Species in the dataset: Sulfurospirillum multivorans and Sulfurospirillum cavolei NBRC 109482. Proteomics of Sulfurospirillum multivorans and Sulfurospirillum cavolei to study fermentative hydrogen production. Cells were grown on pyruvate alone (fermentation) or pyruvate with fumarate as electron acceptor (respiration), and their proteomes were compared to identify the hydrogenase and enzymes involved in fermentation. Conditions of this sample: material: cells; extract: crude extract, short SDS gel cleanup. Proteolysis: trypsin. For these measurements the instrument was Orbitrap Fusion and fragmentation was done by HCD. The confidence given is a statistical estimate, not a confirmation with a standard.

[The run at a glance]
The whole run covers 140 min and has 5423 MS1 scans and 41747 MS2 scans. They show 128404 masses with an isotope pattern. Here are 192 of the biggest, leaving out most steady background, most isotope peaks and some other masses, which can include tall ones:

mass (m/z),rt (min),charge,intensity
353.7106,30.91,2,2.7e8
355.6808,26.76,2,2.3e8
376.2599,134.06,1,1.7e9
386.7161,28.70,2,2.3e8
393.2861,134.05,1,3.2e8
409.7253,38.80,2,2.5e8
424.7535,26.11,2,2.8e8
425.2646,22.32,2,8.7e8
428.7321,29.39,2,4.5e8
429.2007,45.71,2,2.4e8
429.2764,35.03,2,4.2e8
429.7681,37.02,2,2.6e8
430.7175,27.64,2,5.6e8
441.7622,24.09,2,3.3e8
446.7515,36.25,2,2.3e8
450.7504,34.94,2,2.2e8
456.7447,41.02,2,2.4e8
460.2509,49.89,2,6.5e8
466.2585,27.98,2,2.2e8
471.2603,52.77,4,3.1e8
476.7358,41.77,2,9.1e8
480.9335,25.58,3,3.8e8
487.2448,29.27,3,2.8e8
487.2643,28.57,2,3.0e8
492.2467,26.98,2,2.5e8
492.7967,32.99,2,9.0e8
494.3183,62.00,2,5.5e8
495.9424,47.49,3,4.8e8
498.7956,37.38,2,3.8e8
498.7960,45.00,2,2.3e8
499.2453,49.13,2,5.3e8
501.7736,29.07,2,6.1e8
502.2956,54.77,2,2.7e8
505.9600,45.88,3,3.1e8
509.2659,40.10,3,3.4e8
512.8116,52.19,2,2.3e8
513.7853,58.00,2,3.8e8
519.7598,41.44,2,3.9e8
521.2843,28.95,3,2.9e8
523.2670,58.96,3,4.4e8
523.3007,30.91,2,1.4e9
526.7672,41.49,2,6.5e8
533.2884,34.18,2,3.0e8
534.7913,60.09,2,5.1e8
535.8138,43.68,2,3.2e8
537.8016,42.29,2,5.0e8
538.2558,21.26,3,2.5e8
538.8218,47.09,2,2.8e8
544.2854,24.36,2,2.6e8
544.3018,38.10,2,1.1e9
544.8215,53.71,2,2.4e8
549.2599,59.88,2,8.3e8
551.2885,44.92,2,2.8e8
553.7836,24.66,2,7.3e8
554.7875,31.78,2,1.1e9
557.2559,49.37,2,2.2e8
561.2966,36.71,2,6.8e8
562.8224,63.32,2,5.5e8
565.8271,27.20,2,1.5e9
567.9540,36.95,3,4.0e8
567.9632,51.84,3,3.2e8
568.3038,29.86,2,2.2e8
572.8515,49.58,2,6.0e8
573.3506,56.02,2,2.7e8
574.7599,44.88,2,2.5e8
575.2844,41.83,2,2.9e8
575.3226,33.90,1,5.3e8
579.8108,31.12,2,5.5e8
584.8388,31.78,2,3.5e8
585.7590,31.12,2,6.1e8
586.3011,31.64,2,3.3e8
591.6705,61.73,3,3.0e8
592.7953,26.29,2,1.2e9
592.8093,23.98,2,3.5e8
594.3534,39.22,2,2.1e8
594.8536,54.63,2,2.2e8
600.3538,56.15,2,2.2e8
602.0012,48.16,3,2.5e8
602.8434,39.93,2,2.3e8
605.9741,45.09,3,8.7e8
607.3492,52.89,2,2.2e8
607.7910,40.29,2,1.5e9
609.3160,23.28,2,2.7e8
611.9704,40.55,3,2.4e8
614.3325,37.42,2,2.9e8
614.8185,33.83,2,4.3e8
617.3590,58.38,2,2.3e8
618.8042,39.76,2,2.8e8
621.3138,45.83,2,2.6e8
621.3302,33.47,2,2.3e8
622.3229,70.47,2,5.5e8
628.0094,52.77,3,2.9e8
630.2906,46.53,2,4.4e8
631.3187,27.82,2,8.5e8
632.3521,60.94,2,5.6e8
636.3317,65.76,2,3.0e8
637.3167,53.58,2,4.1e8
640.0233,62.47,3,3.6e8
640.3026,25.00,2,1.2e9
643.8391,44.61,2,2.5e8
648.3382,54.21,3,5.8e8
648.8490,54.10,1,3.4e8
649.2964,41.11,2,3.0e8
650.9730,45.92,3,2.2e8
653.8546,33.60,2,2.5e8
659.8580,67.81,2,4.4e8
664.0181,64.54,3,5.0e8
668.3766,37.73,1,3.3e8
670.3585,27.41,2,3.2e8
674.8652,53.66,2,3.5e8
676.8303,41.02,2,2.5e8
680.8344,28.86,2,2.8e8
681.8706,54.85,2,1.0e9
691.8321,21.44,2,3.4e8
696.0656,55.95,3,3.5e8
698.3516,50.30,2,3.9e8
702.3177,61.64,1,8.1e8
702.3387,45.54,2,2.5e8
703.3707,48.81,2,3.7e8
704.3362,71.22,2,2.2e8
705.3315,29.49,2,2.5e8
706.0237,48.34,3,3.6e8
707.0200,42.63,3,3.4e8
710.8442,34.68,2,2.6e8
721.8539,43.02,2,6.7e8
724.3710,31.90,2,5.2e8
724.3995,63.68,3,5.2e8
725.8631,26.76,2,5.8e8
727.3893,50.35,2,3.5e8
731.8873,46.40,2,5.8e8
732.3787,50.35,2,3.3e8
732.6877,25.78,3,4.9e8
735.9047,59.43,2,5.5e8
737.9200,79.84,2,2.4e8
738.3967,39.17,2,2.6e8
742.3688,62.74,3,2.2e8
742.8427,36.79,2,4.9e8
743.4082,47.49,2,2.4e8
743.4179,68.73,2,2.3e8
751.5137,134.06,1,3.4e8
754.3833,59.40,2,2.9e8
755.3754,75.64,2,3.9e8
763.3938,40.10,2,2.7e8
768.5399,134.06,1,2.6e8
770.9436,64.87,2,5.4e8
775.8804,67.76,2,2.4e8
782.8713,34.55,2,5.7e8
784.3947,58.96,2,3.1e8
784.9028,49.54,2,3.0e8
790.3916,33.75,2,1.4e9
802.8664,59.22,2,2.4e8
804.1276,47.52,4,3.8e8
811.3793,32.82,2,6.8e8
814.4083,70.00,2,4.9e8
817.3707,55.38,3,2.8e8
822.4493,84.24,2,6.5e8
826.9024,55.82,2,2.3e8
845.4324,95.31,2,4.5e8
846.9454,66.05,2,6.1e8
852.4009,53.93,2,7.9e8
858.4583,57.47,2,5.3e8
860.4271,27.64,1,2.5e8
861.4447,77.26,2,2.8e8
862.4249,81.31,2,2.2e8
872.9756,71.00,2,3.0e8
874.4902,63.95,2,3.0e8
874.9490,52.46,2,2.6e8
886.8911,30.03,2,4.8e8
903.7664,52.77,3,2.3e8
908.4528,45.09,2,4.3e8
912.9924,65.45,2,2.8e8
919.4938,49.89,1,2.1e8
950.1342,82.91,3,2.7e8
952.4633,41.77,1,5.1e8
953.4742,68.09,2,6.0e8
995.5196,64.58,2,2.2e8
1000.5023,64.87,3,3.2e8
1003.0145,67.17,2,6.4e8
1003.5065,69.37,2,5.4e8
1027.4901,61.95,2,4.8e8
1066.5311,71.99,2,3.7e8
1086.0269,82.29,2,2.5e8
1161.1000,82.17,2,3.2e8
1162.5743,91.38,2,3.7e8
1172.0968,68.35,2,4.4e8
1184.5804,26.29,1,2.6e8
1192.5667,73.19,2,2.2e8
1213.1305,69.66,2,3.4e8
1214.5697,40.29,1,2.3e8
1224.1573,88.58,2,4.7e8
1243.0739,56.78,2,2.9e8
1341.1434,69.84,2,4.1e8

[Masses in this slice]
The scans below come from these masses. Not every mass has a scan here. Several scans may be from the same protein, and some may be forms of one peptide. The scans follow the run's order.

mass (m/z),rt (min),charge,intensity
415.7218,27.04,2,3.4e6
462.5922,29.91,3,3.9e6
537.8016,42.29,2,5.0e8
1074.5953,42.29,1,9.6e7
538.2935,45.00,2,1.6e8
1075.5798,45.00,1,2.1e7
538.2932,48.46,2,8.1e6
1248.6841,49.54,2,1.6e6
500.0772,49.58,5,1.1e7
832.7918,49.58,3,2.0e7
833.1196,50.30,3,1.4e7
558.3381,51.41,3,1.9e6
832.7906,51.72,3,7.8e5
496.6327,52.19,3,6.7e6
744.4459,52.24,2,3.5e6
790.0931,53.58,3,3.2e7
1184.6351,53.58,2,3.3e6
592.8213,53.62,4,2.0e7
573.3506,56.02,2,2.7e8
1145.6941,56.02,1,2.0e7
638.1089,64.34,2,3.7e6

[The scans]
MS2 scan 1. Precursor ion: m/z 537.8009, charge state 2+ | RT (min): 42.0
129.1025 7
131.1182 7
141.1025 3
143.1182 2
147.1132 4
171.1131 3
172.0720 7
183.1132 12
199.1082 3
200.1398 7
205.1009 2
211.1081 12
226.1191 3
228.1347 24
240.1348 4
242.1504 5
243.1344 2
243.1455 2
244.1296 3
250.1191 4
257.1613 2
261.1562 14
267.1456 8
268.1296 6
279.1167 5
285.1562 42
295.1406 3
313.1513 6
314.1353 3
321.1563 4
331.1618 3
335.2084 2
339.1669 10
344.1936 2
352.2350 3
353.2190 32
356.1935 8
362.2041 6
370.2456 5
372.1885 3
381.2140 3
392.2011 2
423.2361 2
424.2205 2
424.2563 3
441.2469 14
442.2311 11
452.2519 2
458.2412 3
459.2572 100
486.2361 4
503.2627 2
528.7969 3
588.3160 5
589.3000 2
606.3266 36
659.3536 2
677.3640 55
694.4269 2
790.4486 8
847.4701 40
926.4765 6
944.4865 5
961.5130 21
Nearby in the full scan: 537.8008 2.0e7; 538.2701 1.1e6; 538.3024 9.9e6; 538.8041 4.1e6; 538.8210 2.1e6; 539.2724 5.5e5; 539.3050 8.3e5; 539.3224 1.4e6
Fragment annotation:
- y1, 147.1132
- y2, 261.1562
- y3, 362.2041
- y4, 459.2572
- y5, 606.3266
- y6, 677.3640
- y7, 790.4486
- y8, 847.4701
- y9, 961.5130
- b2, 228.1347
- b3, 285.1562
- y1-H2O, 129.1025
- y2-H2O, 243.1455
- y2-NH3, 244.1296
- y3-H2O, 344.1936
- y4-H2O, 441.2469
- y4-NH3, 442.2311
- y5-H2O, 588.3160
- y5-NH3, 589.3000
- y6-H2O, 659.3536
- y9-NH3, 944.4865
- b2-NH3, 211.1081
- b3-H2O, 267.1456
- b3-NH3, 268.1296
- b4-NH3, 381.2140
- b5-NH3, 452.2519
- a2, 200.1398
- a3, 257.1613
- p-H2O²⁺, 528.7969
- int GL-CO, 143.1182
- int GL, 171.1131
- int NG, 172.0720
- int PT, 199.1082
- int GLA, 242.1504
- int PTN-H2O, 295.1406
- int PTN, 313.1513
- int NGLA, 356.1935
Putative peptide: INGLAFPTNK (confidence 99%)
Source protein: Aldehyde oxidoreductase (SMUL_2101, A0AA86AMD8)

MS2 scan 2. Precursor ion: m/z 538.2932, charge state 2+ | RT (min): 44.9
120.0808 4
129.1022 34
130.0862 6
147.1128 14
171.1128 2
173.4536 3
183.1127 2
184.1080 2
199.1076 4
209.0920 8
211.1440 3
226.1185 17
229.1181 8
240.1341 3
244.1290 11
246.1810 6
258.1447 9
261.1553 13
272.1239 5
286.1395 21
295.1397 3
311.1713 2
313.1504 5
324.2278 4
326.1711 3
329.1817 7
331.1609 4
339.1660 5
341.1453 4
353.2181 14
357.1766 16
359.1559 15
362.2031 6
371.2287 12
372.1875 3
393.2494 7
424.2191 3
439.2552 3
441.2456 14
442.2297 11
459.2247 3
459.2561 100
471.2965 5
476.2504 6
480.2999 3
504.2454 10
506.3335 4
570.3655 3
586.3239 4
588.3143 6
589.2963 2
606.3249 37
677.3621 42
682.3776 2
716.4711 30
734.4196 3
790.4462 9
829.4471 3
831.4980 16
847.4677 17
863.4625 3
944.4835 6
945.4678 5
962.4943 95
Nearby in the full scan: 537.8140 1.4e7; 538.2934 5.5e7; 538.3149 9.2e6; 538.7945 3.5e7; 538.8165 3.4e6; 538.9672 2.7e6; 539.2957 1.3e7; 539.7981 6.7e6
Compared with scan 1, the neutral mass is about 0.98 Da heavier. Shared peaks include that scan's y1, y2, y3, y4, y5, y6, y7 and y8. Shifted by that mass: that scan's b2 to 229.1181, b3 to 286.1395, y9 to 962.4943.
Fragment annotation:
- y1, 147.1128
- y2, 261.1553
- y3, 362.2031
- y4, 459.2561
- y5, 606.3249
- y6, 677.3621
- y7, 790.4462
- y8, 847.4677
- y9, 962.4943
- b2, 229.1181
- b3, 286.1395
- y1-H2O, 129.1022
- y1-NH3, 130.0862
- y2-NH3, 244.1290
- y4-H2O, 441.2456
- y4-NH3, 442.2297
- y5-H2O, 588.3143
- y5-NH3, 589.2963
- y9-H2O, 944.4835
- y9-NH3, 945.4678
- a3, 258.1447
- int GL, 171.1128
- int PT, 199.1076
- int PTN-H2O, 295.1397
- int PTN, 313.1504
- int N[Deamidated]GLA, 357.1766
- imm(F), 120.0808
Putative peptide: IN[Deamidated]GLAFPTNK (confidence 99%)
Source protein: Aldehyde oxidoreductase (SMUL_2101, A0AA86AMD8)

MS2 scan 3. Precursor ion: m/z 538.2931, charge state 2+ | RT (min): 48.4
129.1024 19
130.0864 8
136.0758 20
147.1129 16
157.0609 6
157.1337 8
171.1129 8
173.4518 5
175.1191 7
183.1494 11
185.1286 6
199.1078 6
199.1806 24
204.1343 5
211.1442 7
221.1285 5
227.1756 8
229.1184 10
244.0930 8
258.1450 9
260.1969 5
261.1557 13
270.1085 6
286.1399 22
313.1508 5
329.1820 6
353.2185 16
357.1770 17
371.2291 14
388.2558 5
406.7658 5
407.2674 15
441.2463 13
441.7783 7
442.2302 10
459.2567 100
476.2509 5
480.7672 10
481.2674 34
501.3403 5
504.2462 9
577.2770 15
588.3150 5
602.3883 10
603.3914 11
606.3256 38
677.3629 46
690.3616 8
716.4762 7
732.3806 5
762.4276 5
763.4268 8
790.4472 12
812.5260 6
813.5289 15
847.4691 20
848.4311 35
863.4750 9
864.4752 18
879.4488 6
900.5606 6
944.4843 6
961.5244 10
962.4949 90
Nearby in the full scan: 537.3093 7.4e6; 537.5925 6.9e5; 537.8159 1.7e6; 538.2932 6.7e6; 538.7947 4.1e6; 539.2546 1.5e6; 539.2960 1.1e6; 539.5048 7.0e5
Same precursor as scan 2, but 4 min later. The peaks in common include scan 2's y1, y2, y4, y5, y6, y7, y8 and y9.
Fragment annotation:
- y1, 147.1129
- y2, 261.1557
- y4, 459.2567
- y5, 606.3256
- y6, 677.3629
- y7, 790.4472
- y8, 847.4691
- y9, 962.4949
- b2, 229.1184
- b3, 286.1399
- y1-H2O, 129.1024
- y1-NH3, 130.0864
- y4-H2O, 441.2463
- y4-NH3, 442.2302
- y5-H2O, 588.3150
- y9-H2O, 944.4843
- a3, 258.1450
- int LA-CO, 157.1337
- int GL, 171.1129
- int LA, 185.1286
- int PT, 199.1078
- int PTN, 313.1508
- int N[Deamidated]GLA, 357.1770
Putative peptide: IN[Deamidated]GLAFPTNK (confidence 99%)
Source protein: Aldehyde oxidoreductase (SMUL_2101, A0AA86AMD8)

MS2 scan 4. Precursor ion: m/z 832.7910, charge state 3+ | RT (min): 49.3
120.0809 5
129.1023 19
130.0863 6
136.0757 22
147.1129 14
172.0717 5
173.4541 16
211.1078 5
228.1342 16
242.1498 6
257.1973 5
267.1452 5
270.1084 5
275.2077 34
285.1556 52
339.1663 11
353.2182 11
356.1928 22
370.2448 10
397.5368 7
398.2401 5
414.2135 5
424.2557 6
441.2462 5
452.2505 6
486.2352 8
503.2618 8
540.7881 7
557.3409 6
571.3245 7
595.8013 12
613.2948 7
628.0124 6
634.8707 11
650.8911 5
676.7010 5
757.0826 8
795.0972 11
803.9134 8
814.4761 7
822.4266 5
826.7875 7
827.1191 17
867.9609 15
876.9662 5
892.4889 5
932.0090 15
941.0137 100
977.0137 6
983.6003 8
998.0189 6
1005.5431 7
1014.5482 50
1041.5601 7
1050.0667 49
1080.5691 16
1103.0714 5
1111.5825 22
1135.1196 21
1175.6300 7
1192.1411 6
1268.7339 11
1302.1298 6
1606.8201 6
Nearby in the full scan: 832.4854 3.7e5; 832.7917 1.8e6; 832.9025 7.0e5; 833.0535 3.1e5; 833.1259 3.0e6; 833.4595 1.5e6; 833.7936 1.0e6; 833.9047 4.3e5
Relative to scan 1, the neutral mass is about 1421.76 Da heavier. Recurring here: that scan's b2, b3 and y1.
Fragment annotation:
- y1, 147.1129
- y2, 275.2077
- y8, 983.6003
- y11, 1268.7339
- y11²⁺, 634.8707
- y16²⁺, 892.4889
- y17²⁺, 941.0137
- y18²⁺, 1014.5482
- y19²⁺, 1050.0667
- y21²⁺, 1135.1196
- y21³⁺, 757.0826
- y22²⁺, 1192.1411
- y22³⁺, 795.0972
- b2, 228.1342
- b3, 285.1556
- b4, 398.2401
- b21²⁺, 1111.5825
- b22²⁺, 1175.6300
- y1-H2O, 129.1023
- y1-NH3, 130.0863
- y2-H2O, 257.1973
- y18-H2O²⁺, 1005.5431
- y19-NH3²⁺, 1041.5601
- b2-NH3, 211.1078
- b3-H2O, 267.1452
- b5-NH3, 452.2505
- b21-NH3²⁺, 1103.0714
- a4, 370.2448
- p-H2O³⁺, 826.7875
- p-NH3³⁺, 827.1191
- int NG, 172.0717
- int GLA, 242.1498
- int NGLA, 356.1928
- int PTNK, 441.2462
- int PTNKGD, 613.2948
- imm(F), 120.0809
Putative peptide: INGLAFPTNKGDGLDRPILNDKK (confidence 99%)
Source protein: Aldehyde oxidoreductase (SMUL_2101, A0AA86AMD8)

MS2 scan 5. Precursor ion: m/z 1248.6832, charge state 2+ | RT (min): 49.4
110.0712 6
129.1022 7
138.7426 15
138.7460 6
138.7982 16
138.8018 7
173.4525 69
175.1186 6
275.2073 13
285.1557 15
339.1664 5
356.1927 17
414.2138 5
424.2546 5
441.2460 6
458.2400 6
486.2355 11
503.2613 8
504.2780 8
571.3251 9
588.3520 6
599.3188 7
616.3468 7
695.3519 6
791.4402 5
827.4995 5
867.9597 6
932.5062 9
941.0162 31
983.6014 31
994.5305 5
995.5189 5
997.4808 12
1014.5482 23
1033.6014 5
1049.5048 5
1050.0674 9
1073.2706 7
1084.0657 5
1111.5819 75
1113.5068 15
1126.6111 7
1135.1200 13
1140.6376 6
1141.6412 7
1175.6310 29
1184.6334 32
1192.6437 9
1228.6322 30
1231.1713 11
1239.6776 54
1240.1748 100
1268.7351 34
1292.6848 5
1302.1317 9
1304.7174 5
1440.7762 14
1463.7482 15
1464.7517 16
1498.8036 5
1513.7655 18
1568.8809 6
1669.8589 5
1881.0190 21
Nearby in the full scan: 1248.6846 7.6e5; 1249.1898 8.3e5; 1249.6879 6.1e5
Same neutral mass as scan 4, at another charge and at about the same time. The peaks in common include scan 4's b22²⁺, y2, y8, y11, y17²⁺, y18²⁺, y19²⁺ and y21²⁺.
Fragment annotation:
- y2, 275.2073
- y4, 504.2780
- y7, 827.4995
- y8, 983.6014
- y11, 1268.7351
- y13, 1440.7762
- y14, 1568.8809
- y17, 1881.0190
- y17²⁺, 941.0162
- y18²⁺, 1014.5482
- y19²⁺, 1050.0674
- y21²⁺, 1135.1200
- b3, 285.1557
- b6, 616.3468
- b12, 1228.6322
- b15, 1513.7655
- b16, 1669.8589
- b21²⁺, 1111.5819
- b22²⁺, 1175.6310
- y1-H2O, 129.1022
- y17-NH3²⁺, 932.5062
- y21-NH3²⁺, 1126.6111
- b6-NH3, 599.3188
- a6, 588.3520
- p-H2O²⁺, 1239.6776
- p-NH3²⁺, 1240.1748
- int NGLA, 356.1927
- int PTNK, 441.2460
Putative peptide: INGLAFPTNKGDGLDRPILNDKK (confidence 99%)
Source protein: Aldehyde oxidoreductase (SMUL_2101, A0AA86AMD8)

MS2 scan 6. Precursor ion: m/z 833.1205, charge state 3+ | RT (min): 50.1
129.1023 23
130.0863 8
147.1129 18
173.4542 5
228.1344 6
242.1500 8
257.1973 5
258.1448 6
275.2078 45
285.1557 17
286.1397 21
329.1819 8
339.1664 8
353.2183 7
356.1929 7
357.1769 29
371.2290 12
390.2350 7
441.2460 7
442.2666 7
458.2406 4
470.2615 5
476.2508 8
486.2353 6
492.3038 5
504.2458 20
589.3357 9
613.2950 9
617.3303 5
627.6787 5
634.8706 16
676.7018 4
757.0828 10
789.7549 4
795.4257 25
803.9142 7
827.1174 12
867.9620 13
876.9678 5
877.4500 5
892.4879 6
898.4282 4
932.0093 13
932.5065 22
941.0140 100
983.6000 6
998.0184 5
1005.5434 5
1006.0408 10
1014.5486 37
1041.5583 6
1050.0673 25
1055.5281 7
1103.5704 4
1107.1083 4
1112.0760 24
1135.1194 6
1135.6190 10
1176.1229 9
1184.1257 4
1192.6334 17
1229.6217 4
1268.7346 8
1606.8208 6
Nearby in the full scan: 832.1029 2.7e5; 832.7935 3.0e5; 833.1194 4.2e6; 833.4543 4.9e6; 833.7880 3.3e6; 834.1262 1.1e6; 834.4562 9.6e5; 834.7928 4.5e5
Relative to scan 5, this peptide measures about 0.99 Da heavier. Shared peaks include that scan's y2, y8, y11, y18²⁺, y19²⁺ and y21²⁺. Moved by the same mass, divided by the ion's charge: that scan's b3 to 286.1397, b6 to 617.3303, b12 to 1229.6217, b21²⁺ to 1112.0760, b22²⁺ to 1176.1229.
Fragment annotation:
- y1, 147.1129
- y2, 275.2078
- y3, 390.2350
- y8, 983.6000
- y8²⁺, 492.3038
- y11, 1268.7346
- y11²⁺, 634.8706
- y16²⁺, 892.4879
- y18²⁺, 1014.5486
- y19²⁺, 1050.0673
- y21²⁺, 1135.1194
- y21³⁺, 757.0828
- y22²⁺, 1192.6334
- y22³⁺, 795.4257
- b3, 286.1397
- b5, 470.2615
- b6, 617.3303
- b12, 1229.6217
- b21²⁺, 1112.0760
- b22²⁺, 1176.1229
- y1-H2O, 129.1023
- y1-NH3, 130.0863
- y2-H2O, 257.1973
- y17-NH3²⁺, 932.5065
- y18-H2O²⁺, 1005.5434
- y18-NH3²⁺, 1006.0408
- y19-NH3²⁺, 1041.5583
- y22-NH3²⁺, 1184.1257
- b21-NH3²⁺, 1103.5704
- a3, 258.1448
- a5, 442.2666
- a6, 589.3357
- p-H2O³⁺, 827.1174
- int LN, 228.1344
- int GLA, 242.1500
- int N[Deamidated]GLA, 357.1769
- int PTNK, 441.2460
- int PTNKGD, 613.2950
- y21²⁺ 13C, 1135.6190
Putative peptide: IN[Deamidated]GLAFPTNKGDGLDRPILNDKK (confidence 65%)
Source protein: Aldehyde oxidoreductase (SMUL_2101, A0AA86AMD8), if the peptide is right

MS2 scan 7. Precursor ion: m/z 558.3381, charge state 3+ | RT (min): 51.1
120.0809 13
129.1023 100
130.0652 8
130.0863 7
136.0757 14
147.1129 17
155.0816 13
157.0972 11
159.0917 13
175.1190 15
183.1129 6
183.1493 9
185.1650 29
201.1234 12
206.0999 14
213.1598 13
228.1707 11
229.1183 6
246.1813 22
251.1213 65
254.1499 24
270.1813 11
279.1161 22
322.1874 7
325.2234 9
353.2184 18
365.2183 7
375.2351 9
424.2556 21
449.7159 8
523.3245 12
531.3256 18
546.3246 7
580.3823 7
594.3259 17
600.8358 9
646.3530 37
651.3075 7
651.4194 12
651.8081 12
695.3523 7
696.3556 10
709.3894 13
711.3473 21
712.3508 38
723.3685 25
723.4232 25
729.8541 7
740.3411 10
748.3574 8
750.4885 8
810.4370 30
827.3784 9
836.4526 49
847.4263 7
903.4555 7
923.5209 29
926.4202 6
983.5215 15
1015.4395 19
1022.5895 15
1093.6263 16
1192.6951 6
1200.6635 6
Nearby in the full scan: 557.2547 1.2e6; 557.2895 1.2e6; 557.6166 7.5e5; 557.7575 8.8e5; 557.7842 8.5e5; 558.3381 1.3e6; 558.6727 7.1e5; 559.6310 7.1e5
Fragment annotation:
- y1, 147.1129
- y2, 246.1813
- y4, 546.3246
- y5, 709.3894
- y6, 810.4370
- y7, 923.5209
- y8, 1022.5895
- y9, 1093.6263
- y10, 1192.6951
- y13²⁺, 723.4232
- b2, 228.1707
- b3, 325.2234
- b6, 580.3823
- b7, 651.4194
- b8, 750.4885
- y1-H2O, 129.1023
- y1-NH3, 130.0863
- b4-NH3, 365.2183
- b4-NH3²⁺, 183.1129
- int VPG, 254.1499
- int VVA, 270.1813
- int VPGV, 353.2184
- int PGVVA, 424.2556
- int PGVVAV, 523.3245
- imm(Y), 136.0757
Putative peptide: KVPGVVAVLTYK[Carbamidomethyl]DVK (confidence 70%)
Source protein: Aldehyde oxidoreductase (SMUL_2101, A0AA86AMD8), if the peptide is right

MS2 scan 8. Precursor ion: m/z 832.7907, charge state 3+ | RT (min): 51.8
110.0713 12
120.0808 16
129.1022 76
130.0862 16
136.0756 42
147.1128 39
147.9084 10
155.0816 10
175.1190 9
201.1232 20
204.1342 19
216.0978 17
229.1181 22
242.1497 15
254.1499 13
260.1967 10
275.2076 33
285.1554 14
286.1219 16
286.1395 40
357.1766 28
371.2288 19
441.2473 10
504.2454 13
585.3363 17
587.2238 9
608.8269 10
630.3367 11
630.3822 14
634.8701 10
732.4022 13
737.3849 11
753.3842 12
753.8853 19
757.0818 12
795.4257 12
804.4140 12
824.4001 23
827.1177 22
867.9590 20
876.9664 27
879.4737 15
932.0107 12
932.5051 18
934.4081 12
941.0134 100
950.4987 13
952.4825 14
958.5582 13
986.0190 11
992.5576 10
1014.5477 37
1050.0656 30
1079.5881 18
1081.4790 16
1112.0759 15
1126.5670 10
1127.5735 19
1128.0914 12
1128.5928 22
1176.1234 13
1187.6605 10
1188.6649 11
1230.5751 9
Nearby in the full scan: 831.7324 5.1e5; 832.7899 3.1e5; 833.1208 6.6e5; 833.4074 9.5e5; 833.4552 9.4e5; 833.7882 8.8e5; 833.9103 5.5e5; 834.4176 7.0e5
Same precursor as scan 4, but 3 min later. The peaks in common include scan 4's b3, y1, y2, y11²⁺, y17²⁺, y18²⁺, y19²⁺ and y21³⁺.
Fragment annotation:
- y1, 147.1128
- y2, 275.2076
- y11²⁺, 634.8701
- y17²⁺, 941.0134
- y18²⁺, 1014.5477
- y19²⁺, 1050.0656
- y21³⁺, 757.0818
- b3, 285.1554
- y1-H2O, 129.1022
- y1-NH3, 130.0862
- y17-H2O²⁺, 932.0107
- y17-NH3²⁺, 932.5051
- p-NH3³⁺, 827.1177
- int GLA, 242.1497
- int DGL, 286.1395
- int PTNK, 441.2473
- imm(F), 120.0808
Putative peptide: INGLAFPTNKGDGLDRPILNDKK (confidence 90%)
Source protein: Aldehyde oxidoreductase (SMUL_2101, A0AA86AMD8)

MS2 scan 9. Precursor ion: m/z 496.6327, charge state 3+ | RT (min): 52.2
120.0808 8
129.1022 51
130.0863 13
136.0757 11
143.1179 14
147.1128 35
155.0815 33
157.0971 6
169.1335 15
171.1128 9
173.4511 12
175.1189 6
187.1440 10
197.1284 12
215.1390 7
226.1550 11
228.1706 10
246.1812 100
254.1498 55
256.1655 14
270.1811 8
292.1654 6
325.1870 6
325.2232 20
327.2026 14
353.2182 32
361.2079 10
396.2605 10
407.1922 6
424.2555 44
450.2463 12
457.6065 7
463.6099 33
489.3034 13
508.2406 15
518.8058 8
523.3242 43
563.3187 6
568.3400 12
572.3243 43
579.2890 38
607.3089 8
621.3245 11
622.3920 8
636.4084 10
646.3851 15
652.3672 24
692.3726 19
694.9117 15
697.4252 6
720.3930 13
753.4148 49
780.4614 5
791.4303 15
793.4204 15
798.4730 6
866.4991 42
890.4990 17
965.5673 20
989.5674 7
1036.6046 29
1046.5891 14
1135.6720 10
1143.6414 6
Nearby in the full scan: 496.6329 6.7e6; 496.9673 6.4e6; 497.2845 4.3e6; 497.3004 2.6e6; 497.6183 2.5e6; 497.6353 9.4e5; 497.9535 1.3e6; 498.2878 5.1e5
Fragment annotation:
- y1, 147.1128
- y2, 246.1812
- y3, 361.2079
- y4, 489.3034
- y5, 652.3672
- y6, 753.4148
- y7, 866.4991
- y8, 965.5673
- y9, 1036.6046
- y9²⁺, 518.8058
- y10, 1135.6720
- y10²⁺, 568.3400
- y12²⁺, 646.3851
- y13²⁺, 694.9117
- y13³⁺, 463.6099
- b2, 197.1284
- b3, 254.1498
- b4, 353.2182
- b6, 523.3242
- b7, 622.3920
- y1-H2O, 129.1022
- y1-NH3, 130.0863
- a2, 169.1335
- a3, 226.1550
- a4, 325.2232
- int VA-CO, 143.1179
- int PG, 155.0815
- int GV, 157.0971
- int VA, 171.1128
- int LT-CO, 187.1440
- int LT, 215.1390
- int GVV, 256.1655
- int VVA, 270.1811
- int YK, 292.1654
- int GVVA, 327.2026
- int YKD, 407.1922
- int PGVVA, 424.2555
- int TYKD, 508.2406
- imm(Y), 136.0757
Putative peptide: VPGVVAVLTYKDVK (confidence 99%)
Source protein: Aldehyde oxidoreductase (SMUL_2101, A0AA86AMD8)
Likely also present: VKEGLGLTIEQFR (3+, m/z 497.28): y1 175.1189, b2 228.1706, y3 450.2463, y4 579.2890, y5 692.3726, b7 697.4252, y6 793.4204, b8 798.4730

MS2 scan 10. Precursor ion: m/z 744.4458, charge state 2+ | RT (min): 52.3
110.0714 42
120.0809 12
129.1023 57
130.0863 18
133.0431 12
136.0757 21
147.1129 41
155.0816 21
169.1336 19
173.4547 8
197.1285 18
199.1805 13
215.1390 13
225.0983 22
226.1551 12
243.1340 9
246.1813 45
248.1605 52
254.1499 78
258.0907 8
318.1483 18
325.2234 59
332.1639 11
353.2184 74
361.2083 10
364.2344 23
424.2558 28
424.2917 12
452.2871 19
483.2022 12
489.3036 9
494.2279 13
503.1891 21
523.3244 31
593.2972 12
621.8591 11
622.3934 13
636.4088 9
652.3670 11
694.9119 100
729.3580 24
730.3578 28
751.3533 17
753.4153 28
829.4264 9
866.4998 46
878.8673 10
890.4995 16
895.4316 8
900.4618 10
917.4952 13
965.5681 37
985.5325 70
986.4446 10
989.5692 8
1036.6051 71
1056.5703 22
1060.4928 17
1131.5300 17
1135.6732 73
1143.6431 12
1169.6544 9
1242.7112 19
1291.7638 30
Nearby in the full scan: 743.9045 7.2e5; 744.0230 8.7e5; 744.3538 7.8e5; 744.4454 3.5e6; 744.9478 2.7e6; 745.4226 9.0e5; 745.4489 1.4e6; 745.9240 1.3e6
Same neutral mass as scan 9, at another charge and at about the same time. Shared peaks include scan 9's y4, y5, y6, y7, y8, y9, y10 and y13²⁺.
Fragment annotation:
- y1, 147.1129
- y2, 246.1813
- y3, 361.2083
- y4, 489.3036
- y5, 652.3670
- y6, 753.4153
- y7, 866.4998
- y8, 965.5681
- y9, 1036.6051
- y10, 1135.6732
- y12, 1291.7638
- y13²⁺, 694.9119
- b2, 197.1285
- b3, 254.1499
- b4, 353.2184
- b5, 452.2871
- b6, 523.3244
- b7, 622.3934
- b12, 1242.7112
- b12²⁺, 621.8591
- y1-H2O, 129.1023
- y1-NH3, 130.0863
- a2, 169.1336
- a3, 226.1551
- a4, 325.2234
- a5, 424.2917
- int PG, 155.0816
- int LT, 215.1390
- int PGVVA, 424.2558
- imm(Y), 136.0757
Putative peptide: VPGVVAVLTYKDVK (confidence 99%)
Source protein: Aldehyde oxidoreductase (SMUL_2101, A0AA86AMD8)
Likely also present: IIHSYDPC[Carbamidomethyl]LAC[Carbamidomethyl]AVHVMDTK (3+, m/z 744.02): y2 248.1605, b3 364.2344, y4 494.2279, y5 593.2972, b6 729.3580, y6 730.3578, y7 829.4264, y8 900.4618, b8 986.4446, y9 1060.4928, y10 1131.5300

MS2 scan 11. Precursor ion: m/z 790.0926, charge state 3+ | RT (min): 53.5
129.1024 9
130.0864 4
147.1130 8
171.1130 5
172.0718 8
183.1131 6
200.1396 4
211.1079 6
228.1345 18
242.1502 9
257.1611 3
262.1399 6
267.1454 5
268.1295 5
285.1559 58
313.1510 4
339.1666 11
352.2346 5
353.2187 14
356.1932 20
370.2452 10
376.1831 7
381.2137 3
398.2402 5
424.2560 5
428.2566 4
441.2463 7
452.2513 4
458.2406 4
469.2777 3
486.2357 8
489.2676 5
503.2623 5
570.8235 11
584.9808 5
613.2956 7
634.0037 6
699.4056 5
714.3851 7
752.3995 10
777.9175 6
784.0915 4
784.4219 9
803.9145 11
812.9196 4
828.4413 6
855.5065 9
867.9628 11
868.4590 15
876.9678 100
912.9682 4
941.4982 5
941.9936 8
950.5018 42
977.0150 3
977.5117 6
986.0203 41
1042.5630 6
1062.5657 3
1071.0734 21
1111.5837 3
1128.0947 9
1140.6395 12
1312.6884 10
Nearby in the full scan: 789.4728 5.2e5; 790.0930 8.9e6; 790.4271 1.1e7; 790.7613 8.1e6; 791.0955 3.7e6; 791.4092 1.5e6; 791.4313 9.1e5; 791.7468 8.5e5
Compared with scan 8, this peptide measures about 128.09 Da lighter. The peaks in common include scan 8's b3 and y1. Shifted by that mass, divided by the ion's charge: scan 8's y11²⁺ to 570.8235 (y10²⁺ here), y17²⁺ to 876.9678 (y16²⁺ here), y18²⁺ to 950.5018 (y17²⁺ here), y19²⁺ to 986.0203 (y18²⁺ here), y21³⁺ to 714.3851 (y20³⁺ here).
Fragment annotation:
- y1, 147.1130
- y2, 262.1399
- y3, 376.1831
- y4, 489.2676
- y6, 699.4056
- y7, 855.5065
- y7²⁺, 428.2566
- y10, 1140.6395
- y10²⁺, 570.8235
- y12, 1312.6884
- y14²⁺, 777.9175
- y15²⁺, 828.4413
- y16²⁺, 876.9678
- y17²⁺, 950.5018
- y18²⁺, 986.0203
- y19²⁺, 1042.5630
- y20²⁺, 1071.0734
- y20³⁺, 714.3851
- y21²⁺, 1128.0947
- y21³⁺, 752.3995
- b2, 228.1345
- b3, 285.1559
- b4, 398.2402
- b5, 469.2777
- b21²⁺, 1111.5837
- y1-H2O, 129.1024
- y1-NH3, 130.0864
- y16-H2O²⁺, 867.9628
- y16-NH3²⁺, 868.4590
- y17-H2O²⁺, 941.4982
- y17-NH3²⁺, 941.9936
- y18-H2O²⁺, 977.0150
- y18-NH3²⁺, 977.5117
- y20-NH3²⁺, 1062.5657
- b2-NH3, 211.1079
- b3-H2O, 267.1454
- b3-NH3, 268.1295
- b4-NH3, 381.2137
- b5-NH3, 452.2513
- a2, 200.1396
- a3, 257.1611
- a4, 370.2452
- p-H2O³⁺, 784.0915
- p-NH3³⁺, 784.4219
- int GL, 171.1130
- int NG, 172.0718
- int GLA, 242.1502
- int PTN, 313.1510
- int NGLA, 356.1932
- int PTNK, 441.2463
- int PTNKGD, 613.2956
Putative peptide: INGLAFPTNKGDGLDRPILNDK (confidence 99%)
Source protein: Aldehyde oxidoreductase (SMUL_2101, A0AA86AMD8)

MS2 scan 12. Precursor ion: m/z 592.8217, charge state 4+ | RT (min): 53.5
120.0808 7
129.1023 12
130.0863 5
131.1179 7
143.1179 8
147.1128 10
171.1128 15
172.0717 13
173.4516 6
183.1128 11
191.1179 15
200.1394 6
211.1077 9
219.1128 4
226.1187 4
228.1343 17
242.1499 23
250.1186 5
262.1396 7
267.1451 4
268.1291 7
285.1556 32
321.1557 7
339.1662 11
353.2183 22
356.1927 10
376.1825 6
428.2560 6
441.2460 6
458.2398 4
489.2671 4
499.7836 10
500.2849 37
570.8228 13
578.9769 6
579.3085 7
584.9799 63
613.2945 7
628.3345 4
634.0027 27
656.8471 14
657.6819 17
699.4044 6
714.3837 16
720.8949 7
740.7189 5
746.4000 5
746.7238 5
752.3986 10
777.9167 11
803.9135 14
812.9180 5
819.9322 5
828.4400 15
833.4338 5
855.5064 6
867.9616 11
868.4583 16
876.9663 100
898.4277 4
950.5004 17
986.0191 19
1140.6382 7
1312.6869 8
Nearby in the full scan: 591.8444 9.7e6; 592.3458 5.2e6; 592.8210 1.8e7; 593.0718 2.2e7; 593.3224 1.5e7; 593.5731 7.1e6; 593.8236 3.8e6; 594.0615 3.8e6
Same neutral mass as scan 11, at another charge and at about the same time. Shared peaks include that scan's y12, y14²⁺, y15²⁺, y16²⁺, y17²⁺, y18²⁺, y20³⁺ and y21³⁺.
Fragment annotation:
- y1, 147.1128
- y2, 262.1396
- y3, 376.1825
- y4, 489.2671
- y6, 699.4044
- y7, 855.5064
- y7²⁺, 428.2560
- y10, 1140.6382
- y10²⁺, 570.8228
- y11²⁺, 628.3345
- y12, 1312.6869
- y12²⁺, 656.8471
- y13²⁺, 720.8949
- y14²⁺, 777.9167
- y15²⁺, 828.4400
- y16²⁺, 876.9663
- y16³⁺, 584.9799
- y17²⁺, 950.5004
- y17³⁺, 634.0027
- y18²⁺, 986.0191
- y18³⁺, 657.6819
- y20³⁺, 714.3837
- y21³⁺, 752.3986
- b2, 228.1343
- b3, 285.1556
- y1-H2O, 129.1023
- y1-NH3, 130.0863
- y15-NH3²⁺, 819.9322
- y16-H2O²⁺, 867.9616
- y16-NH3²⁺, 868.4583
- b2-NH3, 211.1077
- b3-H2O, 267.1451
- b3-NH3, 268.1291
- a2, 200.1394
- int GL-CO, 143.1179
- int GL, 171.1128
- int NG, 172.0717
- int AF-CO, 191.1179
- int AF, 219.1128
- int GLA, 242.1499
- int NGLA, 356.1927
- int PTNK, 441.2460
- int PTNKGD, 613.2945
- imm(F), 120.0808
Putative peptide: INGLAFPTNKGDGLDRPILNDK (confidence 99%)
Source protein: Aldehyde oxidoreductase (SMUL_2101, A0AA86AMD8)

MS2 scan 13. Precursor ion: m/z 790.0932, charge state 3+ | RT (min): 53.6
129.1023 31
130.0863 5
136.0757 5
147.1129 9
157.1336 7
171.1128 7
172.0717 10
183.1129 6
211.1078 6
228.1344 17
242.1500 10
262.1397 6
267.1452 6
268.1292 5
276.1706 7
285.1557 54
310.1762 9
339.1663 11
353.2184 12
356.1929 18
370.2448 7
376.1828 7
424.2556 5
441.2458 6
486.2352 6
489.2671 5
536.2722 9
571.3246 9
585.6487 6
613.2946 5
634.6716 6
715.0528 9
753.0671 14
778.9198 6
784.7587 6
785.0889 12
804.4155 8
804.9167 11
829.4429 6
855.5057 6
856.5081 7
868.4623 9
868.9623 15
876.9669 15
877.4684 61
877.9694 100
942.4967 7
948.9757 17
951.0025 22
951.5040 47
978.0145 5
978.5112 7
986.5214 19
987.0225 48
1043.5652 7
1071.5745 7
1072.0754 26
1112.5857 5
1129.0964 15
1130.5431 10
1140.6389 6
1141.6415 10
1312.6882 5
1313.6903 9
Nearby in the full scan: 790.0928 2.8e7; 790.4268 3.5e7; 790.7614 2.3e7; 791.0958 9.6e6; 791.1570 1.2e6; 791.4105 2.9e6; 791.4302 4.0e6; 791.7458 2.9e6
The same neutral mass as scan 12, in a different charge state and at about the same time. Recurring here: scan 12's y1, y2, y3, y4, y7, y10, y12 and y16²⁺.
Fragment annotation:
- y1, 147.1129
- y2, 262.1397
- y3, 376.1828
- y4, 489.2671
- y7, 855.5057
- y10, 1140.6389
- y12, 1312.6882
- y16²⁺, 876.9669
- b2, 228.1344
- b3, 285.1557
- y1-H2O, 129.1023
- y1-NH3, 130.0863
- b2-NH3, 211.1078
- b3-H2O, 267.1452
- b3-NH3, 268.1292
- y7 13C, 856.5081
Putative peptide: INGLAFPTNKGDGLDRPILNDK (confidence 90%)
Source protein: Aldehyde oxidoreductase (SMUL_2101, A0AA86AMD8)

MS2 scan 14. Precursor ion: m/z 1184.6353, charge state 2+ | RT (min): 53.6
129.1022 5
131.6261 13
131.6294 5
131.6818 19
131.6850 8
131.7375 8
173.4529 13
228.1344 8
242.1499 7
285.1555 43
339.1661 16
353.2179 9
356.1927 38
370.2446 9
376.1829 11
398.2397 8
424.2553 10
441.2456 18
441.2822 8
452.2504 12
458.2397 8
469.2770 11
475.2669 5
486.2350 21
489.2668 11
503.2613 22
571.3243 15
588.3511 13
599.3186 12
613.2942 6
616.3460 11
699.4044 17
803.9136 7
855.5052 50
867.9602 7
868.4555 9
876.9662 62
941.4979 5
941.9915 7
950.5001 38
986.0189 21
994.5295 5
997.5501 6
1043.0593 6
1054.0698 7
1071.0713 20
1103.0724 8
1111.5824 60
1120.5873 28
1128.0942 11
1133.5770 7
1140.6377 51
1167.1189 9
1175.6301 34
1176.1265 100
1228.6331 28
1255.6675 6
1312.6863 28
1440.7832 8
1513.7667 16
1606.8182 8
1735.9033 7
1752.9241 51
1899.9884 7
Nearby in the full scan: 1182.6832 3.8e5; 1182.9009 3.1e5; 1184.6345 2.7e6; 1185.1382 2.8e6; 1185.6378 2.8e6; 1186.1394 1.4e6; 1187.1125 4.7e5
The same neutral mass as scan 11, at another charge and at about the same time. Shared peaks include scan 11's y7, y10, y12, y16²⁺, y17²⁺, y18²⁺, y20²⁺ and y21²⁺.
Fragment annotation:
- y3, 376.1829
- y4, 489.2668
- y6, 699.4044
- y7, 855.5052
- y10, 1140.6377
- y11, 1255.6675
- y12, 1312.6863
- y13, 1440.7832
- y16, 1752.9241
- y16²⁺, 876.9662
- y17, 1899.9884
- y17²⁺, 950.5001
- y18²⁺, 986.0189
- y20²⁺, 1071.0713
- y21²⁺, 1128.0942
- b2, 228.1344
- b3, 285.1555
- b4, 398.2397
- b5, 469.2770
- b6, 616.3460
- b12, 1228.6331
- b15, 1513.7667
- b20²⁺, 1054.0698
- b21²⁺, 1111.5824
- y1-H2O, 129.1022
- y16-NH3, 1735.9033
- y16-H2O²⁺, 867.9602
- y16-NH3²⁺, 868.4555
- y17-H2O²⁺, 941.4979
- y17-NH3²⁺, 941.9915
- b5-NH3, 452.2504
- b6-NH3, 599.3186
- b21-NH3²⁺, 1103.0724
- a4, 370.2446
- a5, 441.2822
- a6, 588.3511
- p-H2O²⁺, 1175.6301
- p-NH3²⁺, 1176.1265
- int GLA, 242.1499
- int NGLA, 356.1927
- int PTNK, 441.2456
- int PTNKGD, 613.2942
Putative peptide: INGLAFPTNKGDGLDRPILNDK (confidence 99%)
Source protein: Aldehyde oxidoreductase (SMUL_2101, A0AA86AMD8)

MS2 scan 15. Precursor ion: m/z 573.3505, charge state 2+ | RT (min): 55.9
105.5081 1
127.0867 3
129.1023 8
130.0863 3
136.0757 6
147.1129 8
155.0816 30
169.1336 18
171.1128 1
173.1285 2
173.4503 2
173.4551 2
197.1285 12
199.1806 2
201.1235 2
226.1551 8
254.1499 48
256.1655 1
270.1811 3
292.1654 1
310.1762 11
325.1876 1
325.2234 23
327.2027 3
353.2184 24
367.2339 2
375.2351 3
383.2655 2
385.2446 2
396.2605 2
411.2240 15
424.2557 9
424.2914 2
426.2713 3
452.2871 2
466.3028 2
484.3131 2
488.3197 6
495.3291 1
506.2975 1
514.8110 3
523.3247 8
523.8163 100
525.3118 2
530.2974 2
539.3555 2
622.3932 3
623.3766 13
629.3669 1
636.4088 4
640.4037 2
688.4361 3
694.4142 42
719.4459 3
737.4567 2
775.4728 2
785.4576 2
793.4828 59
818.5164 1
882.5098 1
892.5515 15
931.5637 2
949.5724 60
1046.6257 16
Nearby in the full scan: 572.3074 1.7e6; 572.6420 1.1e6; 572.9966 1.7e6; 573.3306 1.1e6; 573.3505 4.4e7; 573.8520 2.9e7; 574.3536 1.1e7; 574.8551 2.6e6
Compared with scan 9, the neutral mass is about 342.19 Da lighter. Recurring here: scan 9's b2, b3, b4, b6, b7 and y1. Shifted by that mass: that scan's y5 to 310.1762 (y2 here), y6 to 411.2240 (y3 here), y8 to 623.3766 (y5 here), y9 to 694.4142 (y6 here), y10 to 793.4828 (y7 here).
Fragment annotation:
- y1, 147.1129
- y2, 310.1762
- y3, 411.2240
- y5, 623.3766
- y6, 694.4142
- y7, 793.4828
- y8, 892.5515
- y9, 949.5724
- y10, 1046.6257
- y10²⁺, 523.8163
- b2, 197.1285
- b3, 254.1499
- b4, 353.2184
- b5, 452.2871
- b6, 523.3247
- b7, 622.3932
- y1-H2O, 129.1023
- y1-NH3, 130.0863
- y2-H2O, 292.1654
- y4-H2O, 506.2975
- y7-H2O, 775.4728
- y9-H2O, 931.5637
- y10-H2O²⁺, 514.8110
- b9-H2O, 818.5164
- a2, 169.1336
- a3, 226.1551
- a4, 325.2234
- a5, 424.2914
- a6, 495.3291
- int PG-CO, 127.0867
- int PG, 155.0816
- int VA, 171.1128
- int GVV, 256.1655
- int VVA, 270.1811
- int GVVA, 327.2027
- int VAVL, 383.2655
- int AVLT, 385.2446
- int PGVVA, 424.2557
- imm(Y), 136.0757
Putative peptide: VPGVVAVLTYK (confidence 99%)
Source protein: Aldehyde oxidoreductase (SMUL_2101, A0AA86AMD8)

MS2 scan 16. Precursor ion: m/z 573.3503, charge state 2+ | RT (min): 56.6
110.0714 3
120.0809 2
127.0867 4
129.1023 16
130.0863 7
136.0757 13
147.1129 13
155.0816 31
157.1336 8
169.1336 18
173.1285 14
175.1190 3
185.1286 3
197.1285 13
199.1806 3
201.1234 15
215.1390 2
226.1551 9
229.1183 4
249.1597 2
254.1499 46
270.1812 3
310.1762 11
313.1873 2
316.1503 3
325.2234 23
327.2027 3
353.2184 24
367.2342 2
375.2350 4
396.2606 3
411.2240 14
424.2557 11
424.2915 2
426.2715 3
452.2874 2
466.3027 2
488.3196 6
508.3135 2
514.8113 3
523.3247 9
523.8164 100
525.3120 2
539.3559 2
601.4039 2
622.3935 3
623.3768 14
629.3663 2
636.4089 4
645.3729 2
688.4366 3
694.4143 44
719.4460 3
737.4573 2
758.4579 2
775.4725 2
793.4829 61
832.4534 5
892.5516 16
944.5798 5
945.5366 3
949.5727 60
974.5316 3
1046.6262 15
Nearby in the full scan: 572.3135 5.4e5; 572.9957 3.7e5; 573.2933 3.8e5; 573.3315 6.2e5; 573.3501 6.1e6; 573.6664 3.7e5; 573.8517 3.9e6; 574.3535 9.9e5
The same precursor as scan 15. Shared peaks include that scan's y3, y5, y6, y7, y8, y9, y10 and y10²⁺.
Fragment annotation:
- y1, 147.1129
- y2, 310.1762
- y3, 411.2240
- y5, 623.3768
- y6, 694.4143
- y7, 793.4829
- y8, 892.5516
- y9, 949.5727
- y10, 1046.6262
- y10²⁺, 523.8164
- b2, 197.1285
- b3, 254.1499
- b4, 353.2184
- b5, 452.2874
- b6, 523.3247
- b7, 622.3935
- y1-H2O, 129.1023
- y1-NH3, 130.0863
- y7-H2O, 775.4725
- y10-H2O²⁺, 514.8113
- a2, 169.1336
- a3, 226.1551
- a4, 325.2234
- a5, 424.2915
- int PG-CO, 127.0867
- int PG, 155.0816
- int LT, 215.1390
- int VVA, 270.1812
- int GVVA, 327.2027
- int PGVVA, 424.2557
- imm(Y), 136.0757
Putative peptide: VPGVVAVLTYK (confidence 99%)
Source protein: Aldehyde oxidoreductase (SMUL_2101, A0AA86AMD8)

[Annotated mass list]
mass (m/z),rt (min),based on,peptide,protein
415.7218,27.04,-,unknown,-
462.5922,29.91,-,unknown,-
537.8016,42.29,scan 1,INGLAFPTNK,Aldehyde oxidoreductase (A0AA86AMD8)
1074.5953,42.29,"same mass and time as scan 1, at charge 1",INGLAFPTNK,Aldehyde oxidoreductase (A0AA86AMD8)
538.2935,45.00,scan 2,IN[Deamidated]GLAFPTNK,Aldehyde oxidoreductase (A0AA86AMD8)
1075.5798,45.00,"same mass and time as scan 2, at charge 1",IN[Deamidated]GLAFPTNK,Aldehyde oxidoreductase (A0AA86AMD8)
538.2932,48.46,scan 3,IN[Deamidated]GLAFPTNK,Aldehyde oxidoreductase (A0AA86AMD8)
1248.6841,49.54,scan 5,INGLAFPTNKGDGLDRPILNDKK,Aldehyde oxidoreductase (A0AA86AMD8)
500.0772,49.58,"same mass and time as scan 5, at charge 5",INGLAFPTNKGDGLDRPILNDKK,Aldehyde oxidoreductase (A0AA86AMD8)
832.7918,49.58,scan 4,INGLAFPTNKGDGLDRPILNDKK,Aldehyde oxidoreductase (A0AA86AMD8)
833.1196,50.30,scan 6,IN[Deamidated]GLAFPTNKGDGLDRPILNDKK (uncertain),"Aldehyde oxidoreductase (A0AA86AMD8), if the peptide is right"
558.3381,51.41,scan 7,KVPGVVAVLTYK[Carbamidomethyl]DVK (uncertain),"Aldehyde oxidoreductase (A0AA86AMD8), if the peptide is right"
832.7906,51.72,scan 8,INGLAFPTNKGDGLDRPILNDKK,Aldehyde oxidoreductase (A0AA86AMD8)
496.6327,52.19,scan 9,VPGVVAVLTYKDVK,Aldehyde oxidoreductase (A0AA86AMD8)
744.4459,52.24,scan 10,VPGVVAVLTYKDVK,Aldehyde oxidoreductase (A0AA86AMD8)
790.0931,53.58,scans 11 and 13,INGLAFPTNKGDGLDRPILNDK,Aldehyde oxidoreductase (A0AA86AMD8)
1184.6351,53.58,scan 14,INGLAFPTNKGDGLDRPILNDK,Aldehyde oxidoreductase (A0AA86AMD8)
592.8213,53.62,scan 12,INGLAFPTNKGDGLDRPILNDK,Aldehyde oxidoreductase (A0AA86AMD8)
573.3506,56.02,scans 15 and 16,VPGVVAVLTYK,Aldehyde oxidoreductase (A0AA86AMD8)
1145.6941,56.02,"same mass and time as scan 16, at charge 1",VPGVVAVLTYK,Aldehyde oxidoreductase (A0AA86AMD8)
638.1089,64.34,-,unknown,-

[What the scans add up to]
- Scans 1, 2, 3, 4, 5, 8, 9, 10, 11, 12, 13, 14, 15 and 16: 5 peptides of Aldehyde oxidoreductase (SMUL_2101, A0AA86AMD8). These scans cover residues 233-246 and 251-273 of its 906 residues. Scans 6 and 7 may belong here too.